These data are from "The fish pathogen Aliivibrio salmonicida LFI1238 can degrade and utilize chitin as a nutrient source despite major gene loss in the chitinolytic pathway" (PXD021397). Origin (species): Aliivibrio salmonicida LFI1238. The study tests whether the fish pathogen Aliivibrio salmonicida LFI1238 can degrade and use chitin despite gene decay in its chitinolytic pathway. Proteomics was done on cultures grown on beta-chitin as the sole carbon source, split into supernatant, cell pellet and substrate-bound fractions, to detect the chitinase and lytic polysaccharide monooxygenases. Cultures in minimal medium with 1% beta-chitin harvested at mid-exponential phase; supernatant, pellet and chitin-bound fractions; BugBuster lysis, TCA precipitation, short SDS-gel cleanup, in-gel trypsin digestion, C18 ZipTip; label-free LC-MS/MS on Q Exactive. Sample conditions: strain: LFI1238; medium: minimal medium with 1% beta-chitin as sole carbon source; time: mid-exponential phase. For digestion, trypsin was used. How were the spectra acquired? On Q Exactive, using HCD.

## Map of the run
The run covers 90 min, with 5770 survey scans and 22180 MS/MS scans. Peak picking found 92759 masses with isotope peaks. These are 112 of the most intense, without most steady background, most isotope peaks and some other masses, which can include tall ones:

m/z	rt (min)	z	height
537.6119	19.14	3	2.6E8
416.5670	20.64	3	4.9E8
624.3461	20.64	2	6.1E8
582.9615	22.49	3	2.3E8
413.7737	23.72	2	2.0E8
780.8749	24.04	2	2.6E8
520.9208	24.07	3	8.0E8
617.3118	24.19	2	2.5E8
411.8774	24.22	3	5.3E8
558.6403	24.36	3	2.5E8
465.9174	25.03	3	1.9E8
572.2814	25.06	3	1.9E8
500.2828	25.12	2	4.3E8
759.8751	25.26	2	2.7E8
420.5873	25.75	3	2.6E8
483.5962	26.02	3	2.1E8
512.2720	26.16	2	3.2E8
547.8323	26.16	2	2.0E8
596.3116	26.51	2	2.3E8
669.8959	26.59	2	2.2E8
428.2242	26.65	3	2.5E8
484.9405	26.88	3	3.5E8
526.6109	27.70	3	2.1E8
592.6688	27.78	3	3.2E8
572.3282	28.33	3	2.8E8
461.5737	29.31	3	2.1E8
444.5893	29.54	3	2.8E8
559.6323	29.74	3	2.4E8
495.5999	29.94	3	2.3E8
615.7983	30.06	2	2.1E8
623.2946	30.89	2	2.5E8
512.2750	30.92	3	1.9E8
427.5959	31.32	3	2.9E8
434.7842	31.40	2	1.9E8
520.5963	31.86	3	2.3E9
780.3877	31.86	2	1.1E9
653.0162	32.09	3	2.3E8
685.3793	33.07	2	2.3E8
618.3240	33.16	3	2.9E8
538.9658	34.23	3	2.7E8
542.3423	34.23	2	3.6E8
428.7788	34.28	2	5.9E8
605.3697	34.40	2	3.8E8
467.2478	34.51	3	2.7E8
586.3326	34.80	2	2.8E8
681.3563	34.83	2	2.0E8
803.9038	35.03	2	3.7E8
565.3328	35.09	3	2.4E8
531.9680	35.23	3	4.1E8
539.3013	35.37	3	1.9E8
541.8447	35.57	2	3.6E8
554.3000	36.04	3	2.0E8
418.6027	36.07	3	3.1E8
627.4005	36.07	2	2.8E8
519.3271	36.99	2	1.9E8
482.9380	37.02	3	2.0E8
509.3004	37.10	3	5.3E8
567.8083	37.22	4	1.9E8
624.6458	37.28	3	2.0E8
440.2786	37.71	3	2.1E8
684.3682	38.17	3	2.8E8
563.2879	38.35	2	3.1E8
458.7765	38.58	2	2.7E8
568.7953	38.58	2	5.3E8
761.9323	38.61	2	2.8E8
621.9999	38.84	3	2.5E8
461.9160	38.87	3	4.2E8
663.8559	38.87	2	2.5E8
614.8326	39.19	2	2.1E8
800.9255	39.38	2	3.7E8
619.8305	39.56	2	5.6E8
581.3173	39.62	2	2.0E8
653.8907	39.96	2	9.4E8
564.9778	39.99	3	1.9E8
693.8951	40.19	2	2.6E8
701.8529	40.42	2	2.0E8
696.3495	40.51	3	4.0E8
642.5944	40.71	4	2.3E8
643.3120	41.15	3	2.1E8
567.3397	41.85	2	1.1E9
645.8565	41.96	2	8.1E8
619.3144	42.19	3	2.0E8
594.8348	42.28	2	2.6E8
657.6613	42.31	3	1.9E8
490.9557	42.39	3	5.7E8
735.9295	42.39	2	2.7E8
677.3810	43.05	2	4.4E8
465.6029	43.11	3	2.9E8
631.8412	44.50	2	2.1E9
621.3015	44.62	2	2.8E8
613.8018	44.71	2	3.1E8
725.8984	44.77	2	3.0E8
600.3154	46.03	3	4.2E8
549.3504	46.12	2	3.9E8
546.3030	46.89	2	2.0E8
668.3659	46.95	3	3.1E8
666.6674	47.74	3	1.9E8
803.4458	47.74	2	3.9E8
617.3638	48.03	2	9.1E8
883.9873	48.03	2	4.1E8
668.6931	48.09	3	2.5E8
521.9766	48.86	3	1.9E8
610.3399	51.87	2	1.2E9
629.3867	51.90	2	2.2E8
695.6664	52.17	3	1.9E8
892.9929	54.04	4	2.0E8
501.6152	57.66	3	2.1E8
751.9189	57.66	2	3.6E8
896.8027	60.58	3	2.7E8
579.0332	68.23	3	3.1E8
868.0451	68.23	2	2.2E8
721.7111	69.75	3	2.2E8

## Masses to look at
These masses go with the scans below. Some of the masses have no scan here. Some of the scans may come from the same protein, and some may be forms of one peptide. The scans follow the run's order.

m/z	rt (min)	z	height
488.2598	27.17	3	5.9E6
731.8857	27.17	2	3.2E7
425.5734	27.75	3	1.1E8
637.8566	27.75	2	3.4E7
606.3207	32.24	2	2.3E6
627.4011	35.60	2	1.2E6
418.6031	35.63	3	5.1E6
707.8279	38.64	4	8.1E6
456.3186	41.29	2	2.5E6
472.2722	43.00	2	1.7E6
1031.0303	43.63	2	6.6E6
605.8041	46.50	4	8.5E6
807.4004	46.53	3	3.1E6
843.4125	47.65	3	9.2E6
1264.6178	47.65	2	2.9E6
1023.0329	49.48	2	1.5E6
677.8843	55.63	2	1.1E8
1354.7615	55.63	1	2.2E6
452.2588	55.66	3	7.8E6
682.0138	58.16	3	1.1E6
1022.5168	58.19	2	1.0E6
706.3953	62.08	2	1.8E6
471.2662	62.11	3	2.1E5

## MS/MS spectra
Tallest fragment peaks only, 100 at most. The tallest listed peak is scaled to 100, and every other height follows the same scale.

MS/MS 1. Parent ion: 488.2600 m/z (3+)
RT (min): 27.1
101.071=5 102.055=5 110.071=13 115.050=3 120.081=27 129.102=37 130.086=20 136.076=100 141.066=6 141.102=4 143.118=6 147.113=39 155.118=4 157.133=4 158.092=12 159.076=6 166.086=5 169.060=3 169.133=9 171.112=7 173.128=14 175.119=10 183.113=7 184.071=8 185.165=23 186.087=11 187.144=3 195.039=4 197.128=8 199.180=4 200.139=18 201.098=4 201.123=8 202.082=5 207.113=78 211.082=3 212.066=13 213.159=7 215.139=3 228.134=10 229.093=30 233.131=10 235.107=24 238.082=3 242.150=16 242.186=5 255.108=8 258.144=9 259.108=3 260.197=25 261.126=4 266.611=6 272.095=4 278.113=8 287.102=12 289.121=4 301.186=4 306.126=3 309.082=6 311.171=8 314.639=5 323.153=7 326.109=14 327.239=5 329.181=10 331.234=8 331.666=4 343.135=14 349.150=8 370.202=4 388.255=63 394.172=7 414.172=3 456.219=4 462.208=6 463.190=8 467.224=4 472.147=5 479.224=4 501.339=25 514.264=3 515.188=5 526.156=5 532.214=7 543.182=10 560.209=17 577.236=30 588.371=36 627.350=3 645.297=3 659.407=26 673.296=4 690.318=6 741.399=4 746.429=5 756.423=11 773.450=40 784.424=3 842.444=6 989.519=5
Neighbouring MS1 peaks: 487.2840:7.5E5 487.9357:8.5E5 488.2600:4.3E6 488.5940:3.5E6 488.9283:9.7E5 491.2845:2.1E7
Peptide call: AYNNNINASIGALK (99%)
From: Outer membrane protein TolC (tolC, B6ELZ6)
Fragment ions:
y1: 147.113
y2: 260.197
y3: 331.234
y4: 388.255
y5: 501.339
y6: 588.371
y7: 659.407
y8: 773.450
b2: 235.107
b3: 349.150
b4: 463.190
b5: 577.236
b6: 690.318
y1-18: 129.102
y1-17: 130.086
y2-18: 242.186
y8-17: 756.423
b5-17: 560.209
b6-17: 673.296
a2: 207.113
internal AS-18: 141.066
internal IG-28: 143.118
internal NA-28: 158.092
internal AS: 159.076
internal IG: 171.112
internal SI-28: 173.128
internal SI-18: 183.113
internal NA: 186.087
internal NI-28: 200.139
internal NN-28: 201.098
internal SI: 201.123
internal NI: 228.134
internal NN: 229.093
internal IGA: 242.150
internal SIG: 258.144
internal YN: 278.113
internal ASIG: 329.181
internal NNN: 343.135
internal NNNI: 456.219
immonium Y: 136.076

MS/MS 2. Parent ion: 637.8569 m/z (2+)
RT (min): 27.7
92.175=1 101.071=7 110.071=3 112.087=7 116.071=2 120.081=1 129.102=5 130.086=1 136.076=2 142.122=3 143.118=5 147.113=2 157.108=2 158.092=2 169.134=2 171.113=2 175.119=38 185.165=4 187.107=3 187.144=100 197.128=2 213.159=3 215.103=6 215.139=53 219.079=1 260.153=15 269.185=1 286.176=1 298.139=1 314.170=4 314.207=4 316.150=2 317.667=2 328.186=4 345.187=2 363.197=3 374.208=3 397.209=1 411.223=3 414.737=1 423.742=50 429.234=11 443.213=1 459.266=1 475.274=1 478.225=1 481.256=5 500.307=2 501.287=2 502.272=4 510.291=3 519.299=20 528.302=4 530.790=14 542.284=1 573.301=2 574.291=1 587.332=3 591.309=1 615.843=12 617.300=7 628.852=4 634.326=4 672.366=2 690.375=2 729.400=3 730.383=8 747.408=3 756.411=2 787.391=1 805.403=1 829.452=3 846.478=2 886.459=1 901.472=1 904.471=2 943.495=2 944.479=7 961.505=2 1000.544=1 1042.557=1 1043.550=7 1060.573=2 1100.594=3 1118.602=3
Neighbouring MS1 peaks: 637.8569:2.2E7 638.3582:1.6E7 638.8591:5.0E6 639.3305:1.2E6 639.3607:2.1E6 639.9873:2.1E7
Peptide call: TIVDVLDSTRR (99%)
From: Outer membrane protein TolC (tolC, B6ELZ6)
Fragment ions:
y1: 175.119
y4: 519.299
y5: 634.326
y5^2+: 317.667
y6: 747.408
y6^2+: 374.208
y7: 846.478
y7^2+: 423.742
y8: 961.505
y8^2+: 481.256
y9: 1060.573
y9^2+: 530.790
y10^2+: 587.332
b2: 215.139
b3: 314.207
b4: 429.234
b5: 528.302
b7: 756.411
b10: 1100.594
y1-18: 157.108
y1-17: 158.092
y4-18: 501.287
y4-17: 502.272
y5-17: 617.300
y6-18: 729.400
y6-17: 730.383
y7-17: 829.452
y7-18^2+: 414.737
y8-18: 943.495
y9-18: 1042.557
y9-17: 1043.550
b2-18: 197.128
b4-18: 411.223
b5-18: 510.291
b10-17^2+: 542.284
a2: 187.144
a5: 500.307
p-18^2+: 628.852
internal IV-28: 185.165
internal VD-28: 187.107
internal IV: 213.159
internal VD: 215.103
internal LDS-18: 298.139
internal VDV: 314.170
internal LDS: 316.150
internal IVD: 328.186
internal STR: 345.187
internal DVLD: 443.213
immonium R-17: 112.087

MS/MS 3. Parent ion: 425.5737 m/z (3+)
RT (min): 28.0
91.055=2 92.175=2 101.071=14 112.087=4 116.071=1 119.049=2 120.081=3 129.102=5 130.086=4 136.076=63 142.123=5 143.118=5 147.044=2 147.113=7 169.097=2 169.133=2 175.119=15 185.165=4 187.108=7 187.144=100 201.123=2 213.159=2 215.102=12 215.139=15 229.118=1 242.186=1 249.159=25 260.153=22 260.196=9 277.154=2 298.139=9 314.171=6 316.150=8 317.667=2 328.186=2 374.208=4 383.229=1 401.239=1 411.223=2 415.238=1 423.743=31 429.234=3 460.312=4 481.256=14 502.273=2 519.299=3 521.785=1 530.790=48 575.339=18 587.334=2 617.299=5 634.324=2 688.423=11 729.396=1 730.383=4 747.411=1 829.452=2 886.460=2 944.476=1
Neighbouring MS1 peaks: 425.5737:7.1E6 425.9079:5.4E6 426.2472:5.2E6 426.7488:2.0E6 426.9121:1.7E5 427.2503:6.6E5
The same neutral mass as scan 2, at another charge and at about the same time. Recurring here: scan 2's y5, y5^2+, y6, y6^2+, y7^2+, y8^2+, y9^2+ and y10^2+.
Peptide call: TIVDVLDSTRR (99%)
From: Outer membrane protein TolC (tolC, B6ELZ6)
Fragment ions:
y1: 175.119
y4: 519.299
y4^2+: 260.153
y5: 634.324
y5^2+: 317.667
y6: 747.411
y6^2+: 374.208
y7^2+: 423.743
y8^2+: 481.256
y9^2+: 530.790
y10^2+: 587.334
b2: 215.139
b4: 429.234
y3-17: 415.238
y4-17: 502.273
y5-17: 617.299
y6-18: 729.396
y6-17: 730.383
y7-17: 829.452
y9-18^2+: 521.785
b4-18: 411.223
a2: 187.144
a4: 401.239
internal IV-28: 185.165
internal VD-28: 187.108
internal LD-28: 201.123
internal IV: 213.159
internal VD: 215.102
internal LD: 229.118
internal LDS-18: 298.139
internal VDV: 314.171
internal LDS: 316.150
internal IVD: 328.186
immonium R-17: 112.087

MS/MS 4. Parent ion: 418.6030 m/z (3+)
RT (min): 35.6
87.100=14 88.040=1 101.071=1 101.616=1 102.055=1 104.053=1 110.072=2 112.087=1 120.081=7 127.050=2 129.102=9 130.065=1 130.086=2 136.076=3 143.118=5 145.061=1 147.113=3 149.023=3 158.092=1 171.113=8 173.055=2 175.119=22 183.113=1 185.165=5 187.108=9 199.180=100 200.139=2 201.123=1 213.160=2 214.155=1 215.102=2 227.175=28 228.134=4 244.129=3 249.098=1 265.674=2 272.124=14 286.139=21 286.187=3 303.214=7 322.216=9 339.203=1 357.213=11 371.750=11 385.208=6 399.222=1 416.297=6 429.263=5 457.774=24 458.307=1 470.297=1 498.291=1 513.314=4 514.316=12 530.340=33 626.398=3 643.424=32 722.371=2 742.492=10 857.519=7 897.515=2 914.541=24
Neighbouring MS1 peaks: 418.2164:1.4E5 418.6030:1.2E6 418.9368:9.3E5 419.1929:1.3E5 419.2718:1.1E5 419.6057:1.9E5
Peptide call: IGLLATPATIKR (85%)
From: Glutamate racemase (murI, B6ENT1)
Fragment ions:
y1: 175.119
y2: 303.214
y3: 416.297
y8: 857.519
y8^2+: 429.263
b2: 171.113
y1-17: 158.092
y2-17: 286.187
y3-17^2+: 200.139
a2: 143.118
immonium R-17: 112.087

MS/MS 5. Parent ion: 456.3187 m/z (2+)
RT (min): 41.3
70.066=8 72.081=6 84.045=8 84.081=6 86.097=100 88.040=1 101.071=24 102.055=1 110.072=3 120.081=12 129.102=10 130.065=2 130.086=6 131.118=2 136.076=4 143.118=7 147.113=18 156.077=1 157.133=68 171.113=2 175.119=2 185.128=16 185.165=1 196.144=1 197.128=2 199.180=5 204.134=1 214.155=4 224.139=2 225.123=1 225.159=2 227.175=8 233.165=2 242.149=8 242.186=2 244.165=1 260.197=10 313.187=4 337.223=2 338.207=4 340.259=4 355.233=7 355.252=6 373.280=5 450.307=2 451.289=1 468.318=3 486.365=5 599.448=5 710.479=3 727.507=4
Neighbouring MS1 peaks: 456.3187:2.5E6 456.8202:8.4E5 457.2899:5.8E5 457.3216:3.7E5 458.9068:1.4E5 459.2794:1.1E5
Peptide call: ALQILLLK (99%)
From: ATP-independent RNA helicase (DEAD/DEAH box helicase) (dbpA, B6EQC8)
Fragment ions:
y1: 147.113
y2: 260.197
y3: 373.280
y4: 486.365
y5: 599.448
y6: 727.507
b2: 185.128
b3: 313.187
y1-18: 129.102
y1-17: 130.086
y2-18: 242.186
y6-17: 710.479
a2: 157.133
internal IL-28: 199.180
internal LQ-28: 214.155
internal IL: 227.175
internal LQ: 242.149
internal ILL: 340.259
internal LQI: 355.233
internal LQIL: 468.318
immonium Q-17: 84.045
immonium K-17: 84.081
immonium L/I: 86.097
immonium Q: 101.071

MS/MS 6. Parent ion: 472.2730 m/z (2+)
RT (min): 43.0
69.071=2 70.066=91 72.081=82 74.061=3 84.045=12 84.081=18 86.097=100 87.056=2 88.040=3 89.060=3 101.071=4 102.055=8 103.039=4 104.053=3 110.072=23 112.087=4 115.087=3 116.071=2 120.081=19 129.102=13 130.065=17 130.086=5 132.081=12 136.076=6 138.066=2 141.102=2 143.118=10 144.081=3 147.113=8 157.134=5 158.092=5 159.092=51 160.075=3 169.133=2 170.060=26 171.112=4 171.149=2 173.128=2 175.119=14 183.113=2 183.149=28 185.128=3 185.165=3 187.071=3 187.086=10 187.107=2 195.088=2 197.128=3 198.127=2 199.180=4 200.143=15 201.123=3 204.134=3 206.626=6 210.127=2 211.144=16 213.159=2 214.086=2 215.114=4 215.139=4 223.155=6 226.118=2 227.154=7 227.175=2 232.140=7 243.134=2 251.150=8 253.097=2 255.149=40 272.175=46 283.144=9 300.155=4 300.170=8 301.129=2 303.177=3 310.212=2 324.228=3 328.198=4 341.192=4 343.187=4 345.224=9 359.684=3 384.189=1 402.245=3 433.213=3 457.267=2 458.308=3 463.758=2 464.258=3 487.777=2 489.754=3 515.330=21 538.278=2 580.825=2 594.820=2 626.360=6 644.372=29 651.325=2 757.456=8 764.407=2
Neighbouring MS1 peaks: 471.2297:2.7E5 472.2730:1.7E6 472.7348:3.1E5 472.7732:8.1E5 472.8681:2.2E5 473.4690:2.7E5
Peptide call: WLEGILGR (99%)
From: L-cysteine desulfhydrase Cds1 (cds1, B6EH69)
Fragment ions:
y1: 175.119
y2: 232.140
y3: 345.224
y4: 458.308
y5: 515.330
y6: 644.372
y7: 757.456
b2: 300.170
y1-17: 158.092
y2-17: 215.114
y3-17: 328.198
y6-18: 626.360
a2: 272.175
p-17^2+: 463.758
internal LEG: 300.155
immonium E-18: 84.045
immonium L/I: 86.097
immonium E: 102.055
immonium R-17: 112.087
immonium W: 159.092

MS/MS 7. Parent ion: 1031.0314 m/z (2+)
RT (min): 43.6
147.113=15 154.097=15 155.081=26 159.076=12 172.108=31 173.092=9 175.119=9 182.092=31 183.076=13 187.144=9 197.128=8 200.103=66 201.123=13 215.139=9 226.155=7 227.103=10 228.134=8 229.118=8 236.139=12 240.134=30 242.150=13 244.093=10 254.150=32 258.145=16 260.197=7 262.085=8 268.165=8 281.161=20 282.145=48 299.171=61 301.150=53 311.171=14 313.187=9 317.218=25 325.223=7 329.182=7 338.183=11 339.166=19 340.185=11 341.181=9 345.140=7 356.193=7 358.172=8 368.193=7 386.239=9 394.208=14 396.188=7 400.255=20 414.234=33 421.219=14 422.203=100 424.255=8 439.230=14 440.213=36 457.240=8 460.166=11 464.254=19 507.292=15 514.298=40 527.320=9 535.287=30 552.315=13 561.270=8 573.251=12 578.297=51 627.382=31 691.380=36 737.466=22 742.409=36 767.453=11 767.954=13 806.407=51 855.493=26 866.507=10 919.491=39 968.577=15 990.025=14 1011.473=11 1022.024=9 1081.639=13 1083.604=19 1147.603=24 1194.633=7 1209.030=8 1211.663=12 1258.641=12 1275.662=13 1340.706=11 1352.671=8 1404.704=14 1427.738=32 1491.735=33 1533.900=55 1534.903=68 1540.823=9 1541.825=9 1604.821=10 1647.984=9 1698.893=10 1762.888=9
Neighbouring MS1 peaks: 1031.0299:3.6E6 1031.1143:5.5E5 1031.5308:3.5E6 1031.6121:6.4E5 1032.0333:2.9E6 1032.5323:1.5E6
Peptide call: QAVGTLSEQDIIDINM(ox)GLK (99%)
From: Outer membrane protein TolC (tolC, B6ELZ6)
Fragment ions:
y1: 147.113
y2: 260.197
y3: 317.218
y4: 464.254
y5: 578.297
y6: 691.380
y7: 806.407
y8: 919.491
y10: 1147.603
y11: 1275.662
y12: 1404.704
y13: 1491.735
y14: 1604.821
y16: 1762.888
b2: 200.103
b3: 299.171
b4: 356.193
b5: 457.240
y4-64: 400.255
y5-64: 514.298
y5-17: 561.270
y6-64: 627.382
y7-64: 742.409
y8-64: 855.493
y9-64: 968.577
y10-64: 1083.604
y11-64: 1211.663
y11-17: 1258.641
y12-64: 1340.706
y13-64: 1427.738
y14-64: 1540.823
y16-64: 1698.893
b2-18: 182.092
b2-17: 183.076
b3-18: 281.161
b3-17: 282.145
b4-18: 338.183
b4-17: 339.166
b5-18: 439.230
b5-17: 440.213
b6-18: 552.315
b10-18: 1011.473
b13-18: 1352.671
a2: 172.108
p-18^2+: 1022.024
internal AVG: 228.134
internal VGT-18: 240.134
internal VGT: 258.145
internal AVGT: 329.182
internal SEQ: 345.140
internal SEQD: 460.166
y14-64 13C: 1541.825
Probable co-eluting peptide: TAQILPEIISKEPLGPVVR [z=2] - b2 173.092, y1 175.119, b3 301.150, b4 414.234, b5 527.320, y7 737.466, y8 866.507, y10 1081.639, y14 1533.900

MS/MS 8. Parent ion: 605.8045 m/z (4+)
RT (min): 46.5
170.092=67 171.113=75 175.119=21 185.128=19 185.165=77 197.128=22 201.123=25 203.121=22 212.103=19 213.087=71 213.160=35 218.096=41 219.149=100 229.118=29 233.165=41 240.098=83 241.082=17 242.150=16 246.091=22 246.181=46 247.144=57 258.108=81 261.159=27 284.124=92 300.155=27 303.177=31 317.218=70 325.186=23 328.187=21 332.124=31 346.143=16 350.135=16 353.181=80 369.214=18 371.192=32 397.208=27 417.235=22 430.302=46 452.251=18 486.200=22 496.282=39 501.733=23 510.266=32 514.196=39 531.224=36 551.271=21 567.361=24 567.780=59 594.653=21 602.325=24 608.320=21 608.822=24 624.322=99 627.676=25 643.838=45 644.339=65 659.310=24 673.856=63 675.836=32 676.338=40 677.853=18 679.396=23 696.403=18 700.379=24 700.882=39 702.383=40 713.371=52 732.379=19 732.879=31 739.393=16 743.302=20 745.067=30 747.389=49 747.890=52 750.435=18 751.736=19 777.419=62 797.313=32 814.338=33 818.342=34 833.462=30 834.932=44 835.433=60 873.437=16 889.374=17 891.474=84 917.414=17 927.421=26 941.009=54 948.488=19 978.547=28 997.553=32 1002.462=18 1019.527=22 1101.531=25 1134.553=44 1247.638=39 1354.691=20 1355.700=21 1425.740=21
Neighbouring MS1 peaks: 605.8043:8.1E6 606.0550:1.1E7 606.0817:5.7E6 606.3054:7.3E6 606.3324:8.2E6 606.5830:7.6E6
Peptide call: NMNGLPDALFVIDADHEHIAVK with an M+1 precursor (90%)
From: Small ribosomal subunit protein uS2 (rpsB, B6EK57)
Fragment ions:
y2: 246.181
y3: 317.218
y4: 430.302
y5: 567.361
y6: 696.403
y7: 833.462
y7^2+: 417.235
y8: 948.488
y9: 1019.527
y9^2+: 510.266
y10: 1134.553
y10^2+: 567.780
y11: 1247.638
y11^2+: 624.322
y12^2+: 673.856
y13^2+: 747.389
b2: 246.091
a2: 218.096
internal PDA: 284.124
internal DAL: 300.155
internal VID: 328.187
internal LPDA: 397.208
y13^2+ 13C: 747.890

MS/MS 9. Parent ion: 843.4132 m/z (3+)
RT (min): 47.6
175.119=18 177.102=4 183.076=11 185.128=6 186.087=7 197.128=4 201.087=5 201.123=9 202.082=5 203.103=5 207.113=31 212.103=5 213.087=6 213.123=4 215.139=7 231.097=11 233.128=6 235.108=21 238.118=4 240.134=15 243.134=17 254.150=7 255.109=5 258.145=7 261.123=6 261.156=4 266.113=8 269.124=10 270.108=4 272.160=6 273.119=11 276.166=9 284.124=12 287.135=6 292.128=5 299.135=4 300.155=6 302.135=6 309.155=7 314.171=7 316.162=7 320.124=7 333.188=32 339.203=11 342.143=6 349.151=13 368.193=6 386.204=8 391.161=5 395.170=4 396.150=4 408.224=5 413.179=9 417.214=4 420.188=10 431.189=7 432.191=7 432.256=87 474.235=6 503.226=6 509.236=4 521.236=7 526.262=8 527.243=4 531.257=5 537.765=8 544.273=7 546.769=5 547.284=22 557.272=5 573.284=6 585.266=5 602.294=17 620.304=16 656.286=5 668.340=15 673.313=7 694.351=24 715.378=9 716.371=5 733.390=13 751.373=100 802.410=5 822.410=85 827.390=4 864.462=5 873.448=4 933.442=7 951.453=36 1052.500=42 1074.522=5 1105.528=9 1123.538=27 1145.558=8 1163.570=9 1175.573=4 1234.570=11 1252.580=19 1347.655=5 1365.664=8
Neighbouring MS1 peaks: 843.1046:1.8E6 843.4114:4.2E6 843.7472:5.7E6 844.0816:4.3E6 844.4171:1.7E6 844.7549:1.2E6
Peptide call: AYGQTVISANSALEATEAGFDVGTR (99%)
From: Outer membrane protein TolC (tolC, B6ELZ6)
Fragment ions:
y1: 175.119
y2: 276.166
y3: 333.188
y4: 432.256
y5: 547.284
y6: 694.351
y7: 751.373
y8: 822.410
y9: 951.453
y10: 1052.500
y11: 1123.538
y12: 1252.580
y13: 1365.664
b2: 235.108
b3: 292.128
b4: 420.188
b5: 521.236
b6: 620.304
b7: 733.390
b12: 1163.570
y3-17: 316.162
y9-18: 933.442
y11-18: 1105.528
y12-18: 1234.570
y13-18: 1347.655
b5-18: 503.226
b6-18: 602.294
b7-18: 715.378
b8-18: 802.410
b9-18: 873.448
b11-18: 1074.522
b12-18: 1145.558
a2: 207.113
internal EA-18: 183.076
internal AL: 185.128
internal GQ: 186.087
internal EA: 201.087
internal TV: 201.123
internal NS: 202.082
internal TE-28: 203.103
internal TE-18: 213.087
internal LE-28: 215.139
internal TE: 231.097
internal VGT-18: 240.134
internal LE: 243.134
internal ISA-18: 254.150
internal SAN-18: 255.109
internal VGT: 258.145
internal GQT-18: 269.124
internal ISA: 272.160
internal SAN: 273.119
internal EAT-18: 284.124
internal GQT: 287.135
internal EAT: 302.135
internal ALE: 314.171
internal GFD: 320.124
internal YGQ: 349.151
internal GQTV: 386.204
internal AGFD: 391.161

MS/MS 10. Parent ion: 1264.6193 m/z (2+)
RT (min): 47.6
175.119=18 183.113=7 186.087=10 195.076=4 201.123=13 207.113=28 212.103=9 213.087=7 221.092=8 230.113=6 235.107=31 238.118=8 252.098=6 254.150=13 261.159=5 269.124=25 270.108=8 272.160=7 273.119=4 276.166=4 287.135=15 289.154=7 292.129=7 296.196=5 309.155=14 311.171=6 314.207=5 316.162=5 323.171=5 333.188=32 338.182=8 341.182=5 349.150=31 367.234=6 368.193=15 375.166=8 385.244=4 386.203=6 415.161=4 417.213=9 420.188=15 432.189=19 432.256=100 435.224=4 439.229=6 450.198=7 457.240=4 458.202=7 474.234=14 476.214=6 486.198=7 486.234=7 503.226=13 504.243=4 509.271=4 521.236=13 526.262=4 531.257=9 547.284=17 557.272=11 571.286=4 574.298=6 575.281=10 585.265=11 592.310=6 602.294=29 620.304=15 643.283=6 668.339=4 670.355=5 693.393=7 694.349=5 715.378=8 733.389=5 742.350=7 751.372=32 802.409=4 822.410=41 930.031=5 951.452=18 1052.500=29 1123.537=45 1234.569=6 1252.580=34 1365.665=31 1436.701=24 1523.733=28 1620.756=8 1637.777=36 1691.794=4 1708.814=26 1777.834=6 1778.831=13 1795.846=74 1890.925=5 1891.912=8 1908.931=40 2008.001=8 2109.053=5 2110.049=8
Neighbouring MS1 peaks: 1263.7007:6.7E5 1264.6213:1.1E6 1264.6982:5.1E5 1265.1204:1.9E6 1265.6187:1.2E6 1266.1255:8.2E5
Same neutral mass as scan 9, at another charge and at about the same time. Shared peaks include scan 9's y6, y7, y8, y9, y10, y11, y12 and y13.
Peptide call: AYGQTVISANSALEATEAGFDVGTR (99%)
From: Outer membrane protein TolC (tolC, B6ELZ6)
Fragment ions:
y1: 175.119
y2: 276.166
y3: 333.188
y4: 432.256
y5: 547.284
y6: 694.349
y7: 751.372
y8: 822.410
y9: 951.452
y10: 1052.500
y11: 1123.537
y12: 1252.580
y13: 1365.665
y14: 1436.701
y15: 1523.733
y16: 1637.777
y17: 1708.814
y18: 1795.846
y19: 1908.931
y20: 2008.001
y21: 2109.053
b2: 235.107
b3: 292.129
b4: 420.188
b5: 521.236
b6: 620.304
b7: 733.389
y3-17: 316.162
y12-18: 1234.569
y16-17: 1620.756
y17-17: 1691.794
y18-17: 1778.831
y19-18: 1890.925
y19-17: 1891.912
b5-18: 503.226
b6-18: 602.294
b7-18: 715.378
b8-18: 802.409
a2: 207.113
a6: 592.310
internal TV-18: 183.113
internal GQ: 186.087
internal TV: 201.123
internal QT-18: 212.103
internal YG: 221.092
internal QT: 230.113
internal ISA-18: 254.150
internal GQT-18: 269.124
internal ISA: 272.160
internal SAN: 273.119
internal GQT: 287.135
internal TVI-18: 296.196
internal TVI: 314.207
internal YGQ: 349.150
internal GQTV: 386.203
internal YGQT: 450.198
y21 13C: 2110.049

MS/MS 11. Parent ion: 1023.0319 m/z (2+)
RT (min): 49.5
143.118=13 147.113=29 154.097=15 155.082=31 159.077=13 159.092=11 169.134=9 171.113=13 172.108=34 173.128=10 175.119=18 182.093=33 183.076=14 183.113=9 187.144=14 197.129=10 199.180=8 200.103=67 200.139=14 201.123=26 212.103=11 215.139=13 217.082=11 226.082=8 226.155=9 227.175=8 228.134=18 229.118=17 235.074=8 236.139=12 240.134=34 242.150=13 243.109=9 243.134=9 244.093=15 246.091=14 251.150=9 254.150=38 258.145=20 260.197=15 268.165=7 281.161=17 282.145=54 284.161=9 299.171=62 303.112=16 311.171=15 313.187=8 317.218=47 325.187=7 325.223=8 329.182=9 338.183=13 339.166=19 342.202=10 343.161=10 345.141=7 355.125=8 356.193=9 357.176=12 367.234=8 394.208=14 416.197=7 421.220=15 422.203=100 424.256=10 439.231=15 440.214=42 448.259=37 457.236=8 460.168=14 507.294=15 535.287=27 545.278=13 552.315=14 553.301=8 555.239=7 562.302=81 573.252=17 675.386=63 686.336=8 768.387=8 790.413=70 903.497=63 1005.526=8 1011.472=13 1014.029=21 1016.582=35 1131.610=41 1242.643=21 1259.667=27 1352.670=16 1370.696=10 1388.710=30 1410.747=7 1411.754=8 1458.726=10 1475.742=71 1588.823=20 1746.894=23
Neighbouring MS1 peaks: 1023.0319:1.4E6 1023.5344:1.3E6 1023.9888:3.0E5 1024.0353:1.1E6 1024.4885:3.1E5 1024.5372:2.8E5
Relative to scan 7, this peptide measures about 16.00 Da lighter. Recurring here: scan 7's b2, b3, b4, b5, y1, y2 and y3. Shifted by that mass: that scan's y4 to 448.259, y5 to 562.302, y6 to 675.386, y7 to 790.413, y8 to 903.497.
Peptide call: QAVGTLSEQDIIDINMGLK (99%)
From: Outer membrane protein TolC (tolC, B6ELZ6)
Fragment ions:
y1: 147.113
y2: 260.197
y3: 317.218
y4: 448.259
y5: 562.302
y6: 675.386
y7: 790.413
y8: 903.497
y9: 1016.582
y10: 1131.610
y11: 1259.667
y12: 1388.710
y13: 1475.742
y14: 1588.823
y16: 1746.894
b2: 200.103
b3: 299.171
b4: 356.193
b5: 457.236
y5-17: 545.278
y11-17: 1242.643
y13-17: 1458.726
b2-18: 182.093
b2-17: 183.076
b3-18: 281.161
b3-17: 282.145
b4-18: 338.183
b4-17: 339.166
b5-18: 439.231
b5-17: 440.214
b6-18: 552.315
b6-17: 553.301
b8-18: 768.387
b10-18: 1011.472
b13-18: 1352.670
a2: 172.108
p-18^2+: 1014.029
internal AV-28: 143.118
internal GT: 159.077
internal AV: 171.113
internal LS-28: 173.128
internal LS-18: 183.113
internal TL-28: 187.144
internal TL-18: 197.129
internal II-28: 199.180
internal IN-28: 200.139
internal LS: 201.123
internal TL: 215.139
internal SE: 217.082
internal II: 227.175
internal IN: 228.134
internal DI: 229.118
internal VGT-18: 240.134
internal QD: 244.093
internal NM: 246.091
internal VGT: 258.145
internal NMG: 303.112
internal AVGT: 329.182
internal DII: 342.202
internal DIN: 343.161
internal SEQ: 345.141
internal QDI: 357.176
internal INMG: 416.197
internal SEQD: 460.168

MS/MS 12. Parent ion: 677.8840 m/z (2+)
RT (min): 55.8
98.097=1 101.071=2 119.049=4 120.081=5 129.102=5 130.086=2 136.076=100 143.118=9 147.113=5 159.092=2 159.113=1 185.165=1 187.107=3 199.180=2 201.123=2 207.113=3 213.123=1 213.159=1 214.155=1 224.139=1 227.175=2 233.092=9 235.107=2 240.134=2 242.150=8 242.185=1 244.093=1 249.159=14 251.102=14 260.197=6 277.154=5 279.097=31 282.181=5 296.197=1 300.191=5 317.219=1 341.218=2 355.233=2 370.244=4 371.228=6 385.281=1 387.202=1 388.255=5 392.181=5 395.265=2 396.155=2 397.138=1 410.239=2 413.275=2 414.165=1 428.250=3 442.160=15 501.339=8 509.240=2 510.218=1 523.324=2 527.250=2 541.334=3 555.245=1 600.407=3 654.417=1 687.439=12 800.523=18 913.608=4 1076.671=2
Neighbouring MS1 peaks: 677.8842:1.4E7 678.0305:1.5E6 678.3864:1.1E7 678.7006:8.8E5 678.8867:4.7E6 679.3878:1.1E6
Peptide call: YDYILSVLQLK (99%)
From: Outer membrane protein TolC (tolC, B6ELZ6)
Fragment ions:
y1: 147.113
y2: 260.197
y3: 388.255
y4: 501.339
y5: 600.407
y6: 687.439
y7: 800.523
y8: 913.608
y9: 1076.671
b2: 279.097
b3: 442.160
b4: 555.245
y1-18: 129.102
y1-17: 130.086
y2-18: 242.185
y3-18: 370.244
y3-17: 371.228
a2: 251.102
a3: 414.165
a4: 527.250
internal SV-28: 159.113
internal VL-28: 185.165
internal SV: 187.107
internal IL-28: 199.180
internal LS: 201.123
internal VL: 213.159
internal LQ-28: 214.155
internal IL: 227.175
internal LQ: 242.150
internal YI-28: 249.159
internal YI: 277.154
internal LSV-18: 282.181
internal LSV: 300.191
internal VLQ: 341.218
internal LQL: 355.233
internal DYI: 392.181
internal ILSV: 413.275
internal SVLQ: 428.250
immonium Q: 101.071
immonium Y: 136.076

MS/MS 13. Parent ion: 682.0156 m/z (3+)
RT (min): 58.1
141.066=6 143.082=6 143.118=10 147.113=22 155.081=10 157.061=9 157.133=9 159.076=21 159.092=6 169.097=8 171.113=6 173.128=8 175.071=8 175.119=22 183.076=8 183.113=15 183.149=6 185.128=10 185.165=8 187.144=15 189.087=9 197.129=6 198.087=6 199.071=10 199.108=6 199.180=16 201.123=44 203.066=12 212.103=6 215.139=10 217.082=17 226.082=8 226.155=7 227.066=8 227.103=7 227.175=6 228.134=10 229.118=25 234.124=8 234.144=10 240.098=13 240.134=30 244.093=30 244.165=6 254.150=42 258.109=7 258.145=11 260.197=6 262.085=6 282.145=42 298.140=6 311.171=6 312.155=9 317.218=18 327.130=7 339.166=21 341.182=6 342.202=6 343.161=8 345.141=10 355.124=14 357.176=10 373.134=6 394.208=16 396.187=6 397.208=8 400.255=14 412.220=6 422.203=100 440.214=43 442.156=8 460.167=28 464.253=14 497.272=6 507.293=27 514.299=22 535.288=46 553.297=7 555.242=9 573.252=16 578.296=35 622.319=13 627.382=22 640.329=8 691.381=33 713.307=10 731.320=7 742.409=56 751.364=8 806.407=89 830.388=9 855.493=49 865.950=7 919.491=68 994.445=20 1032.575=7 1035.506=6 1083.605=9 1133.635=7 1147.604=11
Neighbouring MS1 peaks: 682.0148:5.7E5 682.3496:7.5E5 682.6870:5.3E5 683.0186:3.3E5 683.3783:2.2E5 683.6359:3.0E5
Against scan 7, this peptide measures about 17.02 Da lighter. Shared peaks include that scan's y2, y3, y4, y5, y6, y7, y8 and y10. Shifted by that mass: scan 7's b2 to 183.076, b3 to 282.145, b4 to 339.166, b5 to 440.214.
Peptide call: (pyro)-QAVGTLSEQDIIDINM(ox)GLK (99%)
From: Outer membrane protein TolC (tolC, B6ELZ6)
Fragment ions:
y1: 147.113
y2: 260.197
y3: 317.218
y4: 464.253
y5: 578.296
y6: 691.381
y7: 806.407
y8: 919.491
y9: 1032.575
y10: 1147.604
b2: 183.076
b3: 282.145
b4: 339.166
b5: 440.214
b6: 553.297
b7: 640.329
y4-64: 400.255
y5-64: 514.299
y6-64: 627.382
y7-64: 742.409
y8-64: 855.493
y10-64: 1083.605
b5-18: 422.203
b6-18: 535.288
b7-18: 622.319
b8-18: 751.364
b10-18: 994.445
a2: 155.081
a3: 254.150
a4: 311.171
a5: 412.220
internal GT-18: 141.066
internal AV-28: 143.118
internal GT: 159.076
internal AV: 171.113
internal LS-28: 173.128
internal LS-18: 183.113
internal TL-28: 187.144
internal SE-28: 189.087
internal TL-18: 197.129
internal SE-18: 199.071
internal II-28: 199.180
internal LS: 201.123
internal TL: 215.139
internal SE: 217.082
internal II: 227.175
internal IN: 228.134
internal DI: 229.118
internal EQ-18: 240.098
internal VGT-18: 240.134
internal QD: 244.093
internal EQ: 258.109
internal VGT: 258.145
internal NM(ox): 262.085
internal SEQ-18: 327.130
internal DII: 342.202
internal DIN: 343.161
internal SEQ: 345.141
internal EQD-18: 355.124
internal QDI: 357.176
internal EQD: 373.134
internal SEQD: 460.167

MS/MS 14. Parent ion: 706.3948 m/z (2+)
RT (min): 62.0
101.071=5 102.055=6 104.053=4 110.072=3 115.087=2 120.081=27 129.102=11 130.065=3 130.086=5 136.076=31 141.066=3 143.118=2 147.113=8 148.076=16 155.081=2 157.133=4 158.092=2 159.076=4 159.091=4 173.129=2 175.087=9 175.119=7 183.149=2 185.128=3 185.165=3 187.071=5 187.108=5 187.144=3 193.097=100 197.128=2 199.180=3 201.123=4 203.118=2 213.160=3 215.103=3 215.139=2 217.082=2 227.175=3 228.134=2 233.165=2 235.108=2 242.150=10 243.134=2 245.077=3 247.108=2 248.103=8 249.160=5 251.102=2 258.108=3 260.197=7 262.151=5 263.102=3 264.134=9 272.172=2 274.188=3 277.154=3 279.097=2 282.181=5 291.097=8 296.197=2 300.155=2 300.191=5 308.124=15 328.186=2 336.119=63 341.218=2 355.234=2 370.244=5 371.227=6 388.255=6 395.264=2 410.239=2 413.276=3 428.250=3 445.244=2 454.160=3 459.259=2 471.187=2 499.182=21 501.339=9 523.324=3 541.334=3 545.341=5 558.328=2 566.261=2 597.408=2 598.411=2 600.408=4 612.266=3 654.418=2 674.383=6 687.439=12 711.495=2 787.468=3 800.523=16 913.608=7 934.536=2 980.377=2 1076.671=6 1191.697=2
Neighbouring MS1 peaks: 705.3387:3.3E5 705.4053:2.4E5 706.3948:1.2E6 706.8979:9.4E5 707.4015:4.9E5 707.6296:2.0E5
Relative to scan 12, the neutral mass is about 57.02 Da heavier. Recurring here: that scan's y2, y3, y4, y5, y6, y7, y8 and y9. Moved by the same mass: that scan's b2 to 336.119, b3 to 499.182, b4 to 612.266.
Peptide call: (cam)-YDYILSVLQLK (90%)
From: Outer membrane protein TolC (tolC, B6ELZ6)
Fragment ions:
y1: 147.113
y2: 260.197
y3: 388.255
y4: 501.339
y5: 600.408
y6: 687.439
y7: 800.523
y8: 913.608
y9: 1076.671
y10: 1191.697
b2: 336.119
b3: 499.182
b4: 612.266
y1-18: 129.102
y1-17: 130.086
y3-18: 370.244
y3-17: 371.227
a1: 193.097
a2: 308.124
a3: 471.187
internal LS-28: 173.129
internal VL-28: 185.165
internal SV: 187.108
internal IL-28: 199.180
internal LS: 201.123
internal VL: 213.160
internal IL: 227.175
internal LQ: 242.150
internal YI-28: 249.160
internal DY-28: 251.102
internal YI: 277.154
internal DY: 279.097
internal LSV-18: 282.181
internal LSV: 300.191
internal VLQ: 341.218
internal LQL: 355.234
internal ILSV: 413.276
internal SVLQ: 428.250
immonium Q: 101.071
immonium Y: 136.076

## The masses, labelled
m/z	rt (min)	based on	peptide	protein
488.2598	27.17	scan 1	AYNNNINASIGALK	tolC
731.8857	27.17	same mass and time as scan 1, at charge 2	AYNNNINASIGALK	tolC
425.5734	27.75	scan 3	TIVDVLDSTRR	tolC
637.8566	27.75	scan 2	TIVDVLDSTRR	tolC
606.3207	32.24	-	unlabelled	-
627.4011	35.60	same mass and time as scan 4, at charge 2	IGLLATPATIKR	murI
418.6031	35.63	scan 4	IGLLATPATIKR	murI
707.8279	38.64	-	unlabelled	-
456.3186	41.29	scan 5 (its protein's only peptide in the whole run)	ALQILLLK	dbpA (rests on one peptide)
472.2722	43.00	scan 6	WLEGILGR	cds1
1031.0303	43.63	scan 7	QAVGTLSEQDIIDINM(ox)GLK	tolC
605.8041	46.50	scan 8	NMNGLPDALFVIDADHEHIAVK with an M+1 precursor	rpsB
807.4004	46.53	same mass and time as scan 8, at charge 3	NMNGLPDALFVIDADHEHIAVK with an M+1 precursor	rpsB
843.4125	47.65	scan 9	AYGQTVISANSALEATEAGFDVGTR	tolC
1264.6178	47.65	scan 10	AYGQTVISANSALEATEAGFDVGTR	tolC
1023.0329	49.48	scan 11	QAVGTLSEQDIIDINMGLK	tolC
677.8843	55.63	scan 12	YDYILSVLQLK	tolC
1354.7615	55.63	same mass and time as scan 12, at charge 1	YDYILSVLQLK	tolC
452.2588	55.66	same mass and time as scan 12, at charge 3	YDYILSVLQLK	tolC
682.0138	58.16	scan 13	(pyro)-QAVGTLSEQDIIDINM(ox)GLK	tolC
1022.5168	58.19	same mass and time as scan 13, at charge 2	(pyro)-QAVGTLSEQDIIDINM(ox)GLK	tolC
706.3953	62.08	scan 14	(cam)-YDYILSVLQLK	tolC
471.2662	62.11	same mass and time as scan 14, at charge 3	(cam)-YDYILSVLQLK	tolC

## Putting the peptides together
- Scans 1, 2, 3, 7, 9, 10, 11, 12, 13 and 14: 5 peptides of Outer membrane protein TolC (tolC, B6ELZ6). These scans cover residues 342-391 and 404-433 of its 441 residues.